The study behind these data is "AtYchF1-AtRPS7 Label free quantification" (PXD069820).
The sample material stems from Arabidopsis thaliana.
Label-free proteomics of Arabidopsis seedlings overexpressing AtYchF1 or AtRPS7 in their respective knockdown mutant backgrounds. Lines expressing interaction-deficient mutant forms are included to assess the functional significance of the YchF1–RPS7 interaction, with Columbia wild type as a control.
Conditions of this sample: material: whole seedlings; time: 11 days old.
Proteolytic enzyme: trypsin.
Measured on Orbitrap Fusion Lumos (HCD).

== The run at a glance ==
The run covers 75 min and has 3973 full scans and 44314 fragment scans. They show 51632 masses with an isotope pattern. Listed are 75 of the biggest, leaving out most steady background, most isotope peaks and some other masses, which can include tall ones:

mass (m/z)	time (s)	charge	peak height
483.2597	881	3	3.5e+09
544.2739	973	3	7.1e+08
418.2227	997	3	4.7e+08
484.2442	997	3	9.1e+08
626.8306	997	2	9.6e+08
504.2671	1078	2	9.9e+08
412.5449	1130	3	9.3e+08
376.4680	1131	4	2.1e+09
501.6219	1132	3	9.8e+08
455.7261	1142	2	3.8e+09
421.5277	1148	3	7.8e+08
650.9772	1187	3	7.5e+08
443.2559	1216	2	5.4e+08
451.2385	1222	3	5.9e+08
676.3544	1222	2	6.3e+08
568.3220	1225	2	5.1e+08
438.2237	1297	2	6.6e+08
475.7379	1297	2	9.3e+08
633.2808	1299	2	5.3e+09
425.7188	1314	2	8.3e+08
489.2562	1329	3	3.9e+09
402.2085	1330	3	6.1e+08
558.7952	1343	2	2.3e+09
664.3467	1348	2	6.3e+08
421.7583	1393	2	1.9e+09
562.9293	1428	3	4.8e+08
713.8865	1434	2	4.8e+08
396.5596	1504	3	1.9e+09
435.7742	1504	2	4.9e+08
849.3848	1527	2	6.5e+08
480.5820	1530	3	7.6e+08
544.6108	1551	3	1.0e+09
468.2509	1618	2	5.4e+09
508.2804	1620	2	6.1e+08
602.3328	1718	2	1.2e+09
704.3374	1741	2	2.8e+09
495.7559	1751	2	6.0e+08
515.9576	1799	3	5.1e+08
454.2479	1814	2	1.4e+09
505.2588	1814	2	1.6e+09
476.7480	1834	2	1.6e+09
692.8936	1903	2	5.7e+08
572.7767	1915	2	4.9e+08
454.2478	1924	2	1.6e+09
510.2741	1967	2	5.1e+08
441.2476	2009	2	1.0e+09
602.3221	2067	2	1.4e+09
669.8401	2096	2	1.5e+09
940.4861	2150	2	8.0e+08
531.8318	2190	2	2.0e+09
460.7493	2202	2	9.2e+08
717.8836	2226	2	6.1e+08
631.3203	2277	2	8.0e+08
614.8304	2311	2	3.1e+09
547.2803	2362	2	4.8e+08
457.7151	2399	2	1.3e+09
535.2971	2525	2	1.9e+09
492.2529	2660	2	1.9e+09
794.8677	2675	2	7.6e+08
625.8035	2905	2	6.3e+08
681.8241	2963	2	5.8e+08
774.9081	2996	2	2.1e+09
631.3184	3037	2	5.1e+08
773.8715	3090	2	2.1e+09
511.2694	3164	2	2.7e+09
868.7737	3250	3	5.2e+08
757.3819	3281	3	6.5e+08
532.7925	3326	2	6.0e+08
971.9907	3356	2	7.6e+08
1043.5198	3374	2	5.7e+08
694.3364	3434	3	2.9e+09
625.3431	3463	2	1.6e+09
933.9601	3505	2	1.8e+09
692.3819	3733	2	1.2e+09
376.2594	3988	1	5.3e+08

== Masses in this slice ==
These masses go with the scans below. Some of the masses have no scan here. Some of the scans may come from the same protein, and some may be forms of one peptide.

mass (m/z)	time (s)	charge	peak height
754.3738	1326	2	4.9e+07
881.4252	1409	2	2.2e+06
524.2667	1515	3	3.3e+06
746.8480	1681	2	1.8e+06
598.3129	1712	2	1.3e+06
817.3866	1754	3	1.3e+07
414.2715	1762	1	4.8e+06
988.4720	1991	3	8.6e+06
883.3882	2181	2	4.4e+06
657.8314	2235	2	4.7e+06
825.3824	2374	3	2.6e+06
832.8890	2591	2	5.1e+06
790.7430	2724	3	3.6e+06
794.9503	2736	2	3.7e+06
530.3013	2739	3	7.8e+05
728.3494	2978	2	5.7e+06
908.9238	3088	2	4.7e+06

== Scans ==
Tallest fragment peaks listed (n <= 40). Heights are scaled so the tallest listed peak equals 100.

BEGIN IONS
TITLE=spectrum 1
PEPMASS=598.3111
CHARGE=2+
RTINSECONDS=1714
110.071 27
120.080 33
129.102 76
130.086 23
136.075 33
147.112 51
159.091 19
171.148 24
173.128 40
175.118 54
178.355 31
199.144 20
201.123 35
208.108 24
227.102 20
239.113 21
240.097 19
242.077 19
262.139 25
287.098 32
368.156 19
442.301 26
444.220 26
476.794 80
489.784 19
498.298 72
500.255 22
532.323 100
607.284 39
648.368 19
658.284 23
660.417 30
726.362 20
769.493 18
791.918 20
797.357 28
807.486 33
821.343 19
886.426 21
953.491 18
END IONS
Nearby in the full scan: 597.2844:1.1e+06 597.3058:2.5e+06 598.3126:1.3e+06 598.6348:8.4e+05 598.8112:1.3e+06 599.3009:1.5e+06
Marked peaks: y1 +R at 175.118, y4 +PFI at 532.323, y5 +K at 660.417, y6 +F at 807.486, b3-H2O at 242.077, F immonium at 120.080
Best candidate: GSDEFKPFIR, good

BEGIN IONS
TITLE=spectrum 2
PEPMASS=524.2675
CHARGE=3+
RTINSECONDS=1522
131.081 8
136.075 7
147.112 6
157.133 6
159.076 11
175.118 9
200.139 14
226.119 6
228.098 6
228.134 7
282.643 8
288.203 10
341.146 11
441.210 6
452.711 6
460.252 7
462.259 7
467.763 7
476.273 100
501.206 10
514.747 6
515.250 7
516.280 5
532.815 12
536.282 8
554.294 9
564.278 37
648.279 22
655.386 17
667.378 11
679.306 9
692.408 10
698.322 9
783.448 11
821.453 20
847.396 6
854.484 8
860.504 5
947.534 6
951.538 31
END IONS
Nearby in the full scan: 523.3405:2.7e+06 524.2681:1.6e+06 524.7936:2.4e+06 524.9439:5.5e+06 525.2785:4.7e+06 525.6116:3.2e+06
Marked peaks: y1 +R at 175.118, y4 +PYE at 564.278, y4^2 at 282.643, y5 +D at 679.306, y7^2 +PQ at 452.711, b4 at 441.210, b5 +I at 554.294, b6 +L at 667.378, b5-H2O at 536.282, internal PQD at 341.146, Y immonium at 136.075
Best candidate: TTHTILPQDPYER, firm

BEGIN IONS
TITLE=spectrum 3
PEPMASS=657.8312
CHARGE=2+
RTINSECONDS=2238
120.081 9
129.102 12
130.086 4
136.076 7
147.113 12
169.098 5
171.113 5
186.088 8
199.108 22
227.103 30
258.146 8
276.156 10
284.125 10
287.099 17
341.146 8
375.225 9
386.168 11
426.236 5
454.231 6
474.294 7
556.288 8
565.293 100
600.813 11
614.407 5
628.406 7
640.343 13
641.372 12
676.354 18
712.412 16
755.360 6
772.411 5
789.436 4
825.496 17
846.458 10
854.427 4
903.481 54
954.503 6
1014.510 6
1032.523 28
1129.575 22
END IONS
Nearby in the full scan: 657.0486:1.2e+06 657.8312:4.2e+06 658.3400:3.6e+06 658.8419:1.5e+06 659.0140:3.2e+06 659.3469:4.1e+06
Marked peaks: y1 +K at 147.113, y2 +E at 276.156, y3 +V at 375.225, y4 +V at 474.294, y6 +SD at 676.354, y7 +I at 789.436, y8 +G at 846.458, y9 +G at 903.481, y10 +E at 1032.523, y11 +P at 1129.575, y11^2 at 565.293, y12^2 +A at 600.813, b2 +(carb)-AA at 186.088, y1-H2O at 129.102, y1-NH3 at 130.086, y2-H2O at 258.146, y7-NH3 at 772.411, y10-H2O at 1014.510, y11-H2O^2 at 556.288, internal AP at 169.098, internal GI at 171.113, internal PE-CO at 199.108, internal PE at 227.103, internal PEG at 284.125, internal PEGG at 341.146, internal PEGGI at 454.231
Best candidate: (carb)-AAPEGGISDVVEK, good

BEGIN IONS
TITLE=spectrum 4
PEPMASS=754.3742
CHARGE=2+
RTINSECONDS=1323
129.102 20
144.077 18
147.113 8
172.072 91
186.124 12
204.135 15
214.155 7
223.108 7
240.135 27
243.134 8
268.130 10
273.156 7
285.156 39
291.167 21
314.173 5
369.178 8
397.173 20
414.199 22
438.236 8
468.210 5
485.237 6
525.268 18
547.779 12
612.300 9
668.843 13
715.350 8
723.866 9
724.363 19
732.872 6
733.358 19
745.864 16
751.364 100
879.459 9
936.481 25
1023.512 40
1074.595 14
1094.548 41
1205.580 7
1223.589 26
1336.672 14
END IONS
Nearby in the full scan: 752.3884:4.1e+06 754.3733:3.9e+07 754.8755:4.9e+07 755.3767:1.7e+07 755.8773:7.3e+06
Marked peaks: y1 +K at 147.113, y2 +G at 204.135, y3 +S at 291.167, y4 +F at 438.236, y5 +S at 525.268, y7 +PE at 751.364, y8 +K at 879.459, y9 +G at 936.481, y10 +S at 1023.512, y11 +A at 1094.548, y11^2 at 547.779, y12 +E at 1223.589, y12^2 at 612.300, y13 +L at 1336.672, y13^2 at 668.843, b1 +(carb)-Q at 172.072, b2 +L at 285.156, b3 +E at 414.199, b4 +A at 485.237, y1-H2O at 129.102, y2-H2O at 186.124, y3-H2O at 273.156, y7-H2O at 733.358, y12-H2O at 1205.580, b2-NH3 at 268.130, b3-NH3 at 397.173, b4-NH3 at 468.210, a1 at 144.077, precursor-NH3^2 at 745.864, internal LE at 243.134, internal LEA at 314.173
Best candidate: (carb)-QLEASGKPESFSGK, fair

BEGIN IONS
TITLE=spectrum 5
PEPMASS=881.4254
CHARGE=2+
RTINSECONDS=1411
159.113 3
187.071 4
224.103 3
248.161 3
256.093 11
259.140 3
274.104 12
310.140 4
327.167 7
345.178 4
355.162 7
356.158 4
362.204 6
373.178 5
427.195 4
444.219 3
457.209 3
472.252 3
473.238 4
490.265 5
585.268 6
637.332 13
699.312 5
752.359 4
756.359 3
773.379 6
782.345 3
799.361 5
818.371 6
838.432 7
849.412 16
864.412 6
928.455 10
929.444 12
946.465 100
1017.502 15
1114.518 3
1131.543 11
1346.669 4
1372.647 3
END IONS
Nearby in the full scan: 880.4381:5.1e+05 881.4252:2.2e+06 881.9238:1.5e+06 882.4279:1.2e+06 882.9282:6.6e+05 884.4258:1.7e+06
Marked peaks: y2 +TK at 248.161, y3 +N at 362.204, y4 +Q at 490.265, y5 +F at 637.332, y6 +D at 752.359, y7 +P at 849.412, y8 +P at 946.465, y9 +A at 1017.502, y10 +N at 1131.543, b2 +AD at 187.071, b3 +S at 274.104, y3-NH3 at 345.178, y4-H2O at 472.252, y4-NH3 at 473.238, y8-H2O at 928.455, y8-NH3 at 929.444, y10-NH3 at 1114.518, y12-NH3 at 1372.647, b3-H2O at 256.093, b4-H2O at 355.162, b8-NH3 at 799.361, internal SK(carb) at 259.140, internal PPD at 310.140, internal SK(carb)NA at 444.219, internal PPDF at 457.209, internal PPDFQ at 585.268, internal PPDFQN at 699.312
Best candidate: ADSVSK(carb)NAPPDFQNTK, good

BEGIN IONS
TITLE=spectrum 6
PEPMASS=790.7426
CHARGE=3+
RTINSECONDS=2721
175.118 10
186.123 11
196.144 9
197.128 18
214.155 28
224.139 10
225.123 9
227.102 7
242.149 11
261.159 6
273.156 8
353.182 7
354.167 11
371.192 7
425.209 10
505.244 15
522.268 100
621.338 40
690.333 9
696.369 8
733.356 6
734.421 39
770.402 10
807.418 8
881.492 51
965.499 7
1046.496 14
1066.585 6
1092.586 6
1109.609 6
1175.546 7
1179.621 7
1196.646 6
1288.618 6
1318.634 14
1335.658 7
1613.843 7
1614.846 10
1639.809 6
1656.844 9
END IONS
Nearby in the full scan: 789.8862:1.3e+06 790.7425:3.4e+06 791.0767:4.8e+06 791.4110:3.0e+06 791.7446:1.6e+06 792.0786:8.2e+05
Marked peaks: y1 +R at 175.118, y3 +SY at 425.209, y4 +P at 522.268, y5 +V at 621.338, y6 +L at 734.421, y7 +F at 881.492, y9 +GK(carb) at 1109.609, y10 +S at 1196.646, y14 at 1656.844, b2 +QL at 242.149, b3 +E at 371.192, b13 at 1318.634, y4-NH3 at 505.244, y9-NH3 at 1092.586, y10-NH3 at 1179.621, y14-NH3 at 1639.809, b2-H2O at 224.139, b2-NH3 at 225.123, b3-H2O at 353.182, b3-NH3 at 354.167, b7-H2O at 696.369, a2 at 214.155, internal GK at 186.123, internal VP at 197.128, internal PE at 227.102, internal FL at 261.159, internal SGK at 273.156
Best candidate: QLEASGKPESFSGK(carb)FLVPSYR, good

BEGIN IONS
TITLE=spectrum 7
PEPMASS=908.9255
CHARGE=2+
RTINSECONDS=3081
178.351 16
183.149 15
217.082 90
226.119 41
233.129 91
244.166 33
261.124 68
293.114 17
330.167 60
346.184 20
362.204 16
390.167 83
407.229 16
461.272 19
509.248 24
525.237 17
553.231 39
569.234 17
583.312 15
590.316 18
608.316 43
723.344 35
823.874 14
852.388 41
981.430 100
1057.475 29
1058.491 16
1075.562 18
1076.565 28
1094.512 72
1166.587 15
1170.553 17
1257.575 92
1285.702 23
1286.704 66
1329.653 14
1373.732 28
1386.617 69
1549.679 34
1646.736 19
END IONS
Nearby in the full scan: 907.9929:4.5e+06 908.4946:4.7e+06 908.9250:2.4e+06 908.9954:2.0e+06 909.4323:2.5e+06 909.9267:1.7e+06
Marked peaks: y3 +GNR at 346.184, y4 +Y at 509.248, y5 +V at 608.316, y7 +ED at 852.388, y8 +E at 981.430, y10 +YI at 1257.575, y11 +E at 1386.617, y12 +Y at 1549.679, y13 +P at 1646.736, y13^2 at 823.874, b6 at 723.344, b9 +IEE at 1094.512, internal PYE at 390.167, internal PYEY at 553.231
Best candidate: GIPYEYIEEDVYGNR, firm
Probably mixed in: GTHDSAIGNFGIPQYGGSMAGTVVYPK/3 at m/z 908.78, with y2 at 244.166, y3 at 407.229, b6 at 569.234, b11 at 1057.475, y12 at 1166.587, b12 at 1170.553, y13 at 1329.653

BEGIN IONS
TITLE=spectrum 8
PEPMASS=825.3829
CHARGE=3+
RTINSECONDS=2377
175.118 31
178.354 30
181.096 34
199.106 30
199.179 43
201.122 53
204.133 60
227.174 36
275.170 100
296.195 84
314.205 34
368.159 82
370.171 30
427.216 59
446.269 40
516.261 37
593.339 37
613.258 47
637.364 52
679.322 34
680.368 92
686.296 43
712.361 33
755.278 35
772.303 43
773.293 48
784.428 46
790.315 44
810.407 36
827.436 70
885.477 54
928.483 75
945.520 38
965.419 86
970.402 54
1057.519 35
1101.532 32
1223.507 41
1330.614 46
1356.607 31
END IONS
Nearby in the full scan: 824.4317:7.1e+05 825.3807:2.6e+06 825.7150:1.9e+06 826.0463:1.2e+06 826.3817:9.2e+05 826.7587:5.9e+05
Marked peaks: y2 +GK at 204.133, y3 +A at 275.170, y4 +K(carb) at 446.269, y5 +F at 593.339, y6 +S at 680.368, y7 +F at 827.436, y8 +T at 928.483, y9 +E at 1057.519, b8 at 790.315, y7-NH3 at 810.407, y13-NH3 at 1356.607, b5-H2O at 370.171, b7-NH3 at 613.258, b8-H2O at 772.303, b10-H2O at 970.402, internal PT-H2O at 181.096, internal PT at 199.106, internal PTID at 427.216
Best candidate: GTGTANQC(cam)PTIDGGSETFSFK(carb)AGK, tentative

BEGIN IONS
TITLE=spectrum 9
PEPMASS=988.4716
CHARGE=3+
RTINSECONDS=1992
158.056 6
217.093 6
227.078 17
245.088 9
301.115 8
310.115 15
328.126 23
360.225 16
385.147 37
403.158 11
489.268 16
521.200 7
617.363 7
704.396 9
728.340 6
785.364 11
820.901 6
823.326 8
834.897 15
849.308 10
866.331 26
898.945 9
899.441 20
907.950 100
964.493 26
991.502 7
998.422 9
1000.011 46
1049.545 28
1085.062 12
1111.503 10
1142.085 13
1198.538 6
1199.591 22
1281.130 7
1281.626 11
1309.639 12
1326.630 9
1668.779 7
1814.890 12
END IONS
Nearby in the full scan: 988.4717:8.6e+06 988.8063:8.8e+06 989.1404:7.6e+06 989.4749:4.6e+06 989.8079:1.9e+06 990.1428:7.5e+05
Marked peaks: y3 +NVK at 360.225, y4 +E at 489.268, y5 +K at 617.363, y6 +S at 704.396, y17 at 1814.890, y17^2 at 907.950, y18^2 +L at 964.493, y19^2 +A at 1000.011, y20^2 +V at 1049.545, y21^2 +A at 1085.062, y22^2 +N at 1142.085, y23^2 +D at 1199.591, y24^2 +Y at 1281.130, y25^2 +G at 1309.639, b2 +(carb)-GG at 158.056, b3 +S at 245.088, b5 +TG at 403.158, b9 at 866.331, y17-H2O^2 at 898.945, y17-NH3^2 at 899.441, y19-NH3^2 at 991.502, b3-H2O at 227.078, b4-H2O at 328.126, b5-H2O at 385.147, b9-NH3 at 849.308, a3 at 217.093, internal DNA at 301.115, y24^2+i at 1281.626
Best candidate: (carb)-GGSTGYDNAVALPAGGRGDEEELSKENVK, good

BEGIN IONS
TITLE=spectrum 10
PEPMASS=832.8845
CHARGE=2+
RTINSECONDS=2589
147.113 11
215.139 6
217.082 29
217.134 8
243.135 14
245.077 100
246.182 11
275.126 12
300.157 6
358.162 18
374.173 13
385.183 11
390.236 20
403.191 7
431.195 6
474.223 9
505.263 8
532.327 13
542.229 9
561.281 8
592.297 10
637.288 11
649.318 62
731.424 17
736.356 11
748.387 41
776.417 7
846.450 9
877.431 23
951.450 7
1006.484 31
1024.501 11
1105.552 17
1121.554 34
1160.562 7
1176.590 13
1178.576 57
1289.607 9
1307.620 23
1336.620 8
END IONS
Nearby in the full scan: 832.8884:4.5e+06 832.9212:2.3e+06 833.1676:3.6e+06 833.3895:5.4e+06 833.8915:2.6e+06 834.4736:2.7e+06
Marked peaks: y1 +K at 147.113, y2 +V at 246.182, y4 +GS at 390.236, y5 +D at 505.263, y6 +S at 592.297, y7 +G at 649.318, y8 +V at 748.387, y9 +E at 877.431, y10 +F at 1024.501, y11 +P at 1121.554, y11^2 at 561.281, y12 +G at 1178.576, y13 +E at 1307.620, b2 +DE at 245.077, b3 +I at 358.162, y10-H2O at 1006.484, y12-H2O at 1160.562, y13-H2O at 1289.607, a2 at 217.082, internal EI-CO at 215.139, internal EI at 243.135, internal IEG at 300.157, internal PFE at 374.173, internal EGPF at 431.195
Best candidate: DEIEGPFEVGSDGSVK, firm

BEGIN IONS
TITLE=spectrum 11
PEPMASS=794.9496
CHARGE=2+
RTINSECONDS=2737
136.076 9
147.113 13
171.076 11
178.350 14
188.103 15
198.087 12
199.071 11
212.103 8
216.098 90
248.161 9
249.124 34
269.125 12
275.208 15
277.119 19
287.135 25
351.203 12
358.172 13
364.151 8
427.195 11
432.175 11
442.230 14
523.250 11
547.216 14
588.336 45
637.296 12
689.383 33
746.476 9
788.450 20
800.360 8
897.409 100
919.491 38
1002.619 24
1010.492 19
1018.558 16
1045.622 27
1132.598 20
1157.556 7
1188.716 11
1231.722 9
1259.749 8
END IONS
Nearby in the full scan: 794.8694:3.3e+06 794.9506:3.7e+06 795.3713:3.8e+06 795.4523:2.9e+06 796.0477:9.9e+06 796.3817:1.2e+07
Marked peaks: y1 +K at 147.113, y2 +T at 248.161, y6 at 746.476, y9 +GEI at 1045.622, y11 +SV at 1231.722, b2 +NT at 216.098, b3 +A at 287.135, b4 +A at 358.172, b2-H2O at 198.087, b2-NH3 at 199.071, b3-H2O at 269.125, b5-H2O at 427.195, a2 at 188.103
Best candidate: NTAASVGEITLK(carb)ITK, good

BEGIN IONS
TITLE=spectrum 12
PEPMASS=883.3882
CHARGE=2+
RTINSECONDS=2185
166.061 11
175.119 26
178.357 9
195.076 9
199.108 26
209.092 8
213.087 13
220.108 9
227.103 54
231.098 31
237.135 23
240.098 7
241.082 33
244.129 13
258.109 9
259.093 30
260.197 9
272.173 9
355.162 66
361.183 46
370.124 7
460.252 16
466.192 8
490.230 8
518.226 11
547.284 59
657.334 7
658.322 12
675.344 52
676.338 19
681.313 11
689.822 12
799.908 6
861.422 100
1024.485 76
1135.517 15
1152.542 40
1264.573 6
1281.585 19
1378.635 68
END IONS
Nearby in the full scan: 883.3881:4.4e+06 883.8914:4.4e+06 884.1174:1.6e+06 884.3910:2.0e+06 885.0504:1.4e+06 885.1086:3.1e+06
Marked peaks: y1 +R at 175.119, y3 +GE at 361.183, y4 +V at 460.252, y5 +S at 547.284, y6 +Q at 675.344, y7 +W at 861.422, y8 +Y at 1024.485, y9 +Q at 1152.542, y10 +E at 1281.585, y11 +P at 1378.635, y11^2 at 689.822, b2 +EE at 259.093, y6-H2O at 657.334, y6-NH3 at 658.322, y9-NH3 at 1135.517, y11-NH3^2 at 681.313, b2-H2O at 241.082, b3-H2O at 370.124, a2 at 231.098, internal EP-CO at 199.108, internal EP-H2O at 209.092, internal EP at 227.103, internal EQ-H2O at 240.098, internal SVG at 244.129, internal EQ at 258.109, internal PEQ at 355.162, internal PEQY at 518.226
Best candidate: EEEPEQYWQSVGER, firm

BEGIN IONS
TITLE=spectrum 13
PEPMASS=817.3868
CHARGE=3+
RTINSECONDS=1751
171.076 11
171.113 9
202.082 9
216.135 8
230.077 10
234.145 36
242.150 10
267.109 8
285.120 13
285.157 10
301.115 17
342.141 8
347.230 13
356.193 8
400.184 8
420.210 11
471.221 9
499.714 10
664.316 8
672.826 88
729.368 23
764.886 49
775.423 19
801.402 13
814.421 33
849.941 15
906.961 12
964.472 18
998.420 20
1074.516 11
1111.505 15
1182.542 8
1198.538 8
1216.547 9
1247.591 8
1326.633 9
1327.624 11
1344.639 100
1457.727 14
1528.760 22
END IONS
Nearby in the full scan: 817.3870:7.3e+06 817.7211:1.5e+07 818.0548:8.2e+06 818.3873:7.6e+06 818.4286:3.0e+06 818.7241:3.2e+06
Marked peaks: y2 +SK at 234.145, y3 +L at 347.230, y12 at 1247.591, y13 +P at 1344.639, y13^2 at 672.826, y14 +L at 1457.727, y14^2 at 729.368, y15 +A at 1528.760, y15^2 at 764.886, y16^2 +V at 814.421, y17^2 +A at 849.941, y18^2 +N at 906.961, y19^2 +D at 964.472, y21^2 +GY at 1074.516, b3 +GGS at 202.082, y2-H2O at 216.135, y13-H2O at 1326.633, y13-NH3 at 1327.624, y13-NH3^2 at 664.316, b4-H2O at 285.120, b5-H2O at 342.141, internal AV at 171.113, internal DN at 230.077, internal AVA at 242.150, internal NAV at 285.157, internal DNA at 301.115, internal NAVA at 356.193, internal DNAV at 400.184
Best candidate: GGSTGYDNAVALPAGGRGDEEELSK, firm

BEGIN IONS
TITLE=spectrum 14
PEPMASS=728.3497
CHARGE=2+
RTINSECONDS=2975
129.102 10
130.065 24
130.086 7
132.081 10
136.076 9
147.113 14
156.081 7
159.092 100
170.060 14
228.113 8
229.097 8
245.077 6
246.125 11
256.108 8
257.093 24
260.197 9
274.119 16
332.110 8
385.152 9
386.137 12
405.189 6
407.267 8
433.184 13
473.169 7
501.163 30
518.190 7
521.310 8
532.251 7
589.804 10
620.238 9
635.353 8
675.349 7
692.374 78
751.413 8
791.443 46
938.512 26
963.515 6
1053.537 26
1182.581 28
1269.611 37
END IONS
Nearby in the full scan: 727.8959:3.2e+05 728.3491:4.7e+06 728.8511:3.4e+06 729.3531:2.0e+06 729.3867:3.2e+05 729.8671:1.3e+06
Marked peaks: y1 +K at 147.113, y2 +I at 260.197, y3 +F at 407.267, y4 +N at 521.310, y5 +N at 635.353, y6 +G at 692.374, y7 +V at 791.443, y8 +F at 938.512, y9 +D at 1053.537, y10 +E at 1182.581, y11 +S at 1269.611, b2 +WS at 274.119, b4 +ED at 518.190, y1-H2O at 129.102, y1-NH3 at 130.086, y6-NH3 at 675.349, b2-H2O at 256.108, b3-H2O at 385.152, a2 at 246.125, internal ED at 245.077, internal SED at 332.110, internal GNNF at 433.184, W immonium at 159.092
Best candidate: WSEDFVGNNFIK, firm

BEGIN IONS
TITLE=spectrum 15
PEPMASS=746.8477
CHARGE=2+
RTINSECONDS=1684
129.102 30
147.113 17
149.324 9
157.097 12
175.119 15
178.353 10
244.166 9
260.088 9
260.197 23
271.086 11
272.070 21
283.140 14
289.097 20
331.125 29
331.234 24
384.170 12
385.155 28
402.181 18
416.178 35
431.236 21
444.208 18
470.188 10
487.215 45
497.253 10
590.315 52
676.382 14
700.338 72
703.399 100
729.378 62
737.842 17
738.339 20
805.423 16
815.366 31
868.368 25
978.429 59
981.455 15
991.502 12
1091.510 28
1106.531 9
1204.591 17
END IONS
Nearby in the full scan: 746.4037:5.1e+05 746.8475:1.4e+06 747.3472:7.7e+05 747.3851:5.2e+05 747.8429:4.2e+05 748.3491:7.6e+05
Marked peaks: y1 +R at 175.119, y4 +ANA at 431.236, y7 +GPD at 700.338, y8 +D at 815.366, y9 +Y at 978.429, y10 +I at 1091.510, y11 +L at 1204.591, b2 +QC(cam) at 289.097, b3 +L at 402.181, b2-H2O at 271.086, b2-NH3 at 272.070, b3-H2O at 384.170, b3-NH3 at 385.155, b4-H2O at 497.253, precursor-H2O^2 at 737.842, precursor-NH3^2 at 738.339
Best candidate: QC(cam)LIYDGPDANAR, firm

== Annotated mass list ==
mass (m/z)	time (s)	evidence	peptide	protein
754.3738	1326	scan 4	(carb)-QLEASGKPESFSGK (uncertain)	PSBO2, if the peptide is right
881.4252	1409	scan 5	ADSVSK(carb)NAPPDFQNTK	PSBO2
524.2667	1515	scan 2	TTHTILPQDPYER	GSTU8
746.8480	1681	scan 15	QC(cam)LIYDGPDANAR	OBAP1A (or a close relative)
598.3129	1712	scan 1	GSDEFKPFIR	Glucose-1-phosphate adenylyltransferase (A0A7G2EAR0) (or a close relative)
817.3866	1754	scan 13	GGSTGYDNAVALPAGGRGDEEELSK	PSBO2
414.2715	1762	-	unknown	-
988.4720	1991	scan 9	(carb)-GGSTGYDNAVALPAGGRGDEEELSKENVK	PSBO2
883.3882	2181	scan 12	EEEPEQYWQSVGER	Transmembrane protein (Q8L9Q6)
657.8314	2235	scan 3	(carb)-AAPEGGISDVVEK	CP12-2
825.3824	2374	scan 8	GTGTANQC(cam)PTIDGGSETFSFK(carb)AGK (only a guess)	PSBO2, if the peptide is right
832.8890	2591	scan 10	DEIEGPFEVGSDGSVK	PSBO2
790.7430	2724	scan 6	QLEASGKPESFSGK(carb)FLVPSYR	PSBO2
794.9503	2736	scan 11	NTAASVGEITLK(carb)ITK	PSBO2
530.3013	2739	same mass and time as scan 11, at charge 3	NTAASVGEITLK(carb)ITK	PSBO2
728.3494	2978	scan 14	WSEDFVGNNFIK	GSTU8
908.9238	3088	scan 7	GIPYEYIEEDVYGNR	GSTU8

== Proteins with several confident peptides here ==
- Scans 2, 7 and 14: 3 peptides of Glutathione S-transferase U8 (GSTU8, Q9SR36). These scans cover residues 29-43, 83-95 and 190-201 of its 224 residues.
- Scans 5, 6, 9, 10, 11 and 13: 6 peptides of Oxygen-evolving enhancer protein 1-2, chloroplastic (PSBO2, Q9S841). These scans cover residues 146-161, 171-186, 216-236 and 247-290 of its 331 residues. Scans 4 and 8 may belong here too.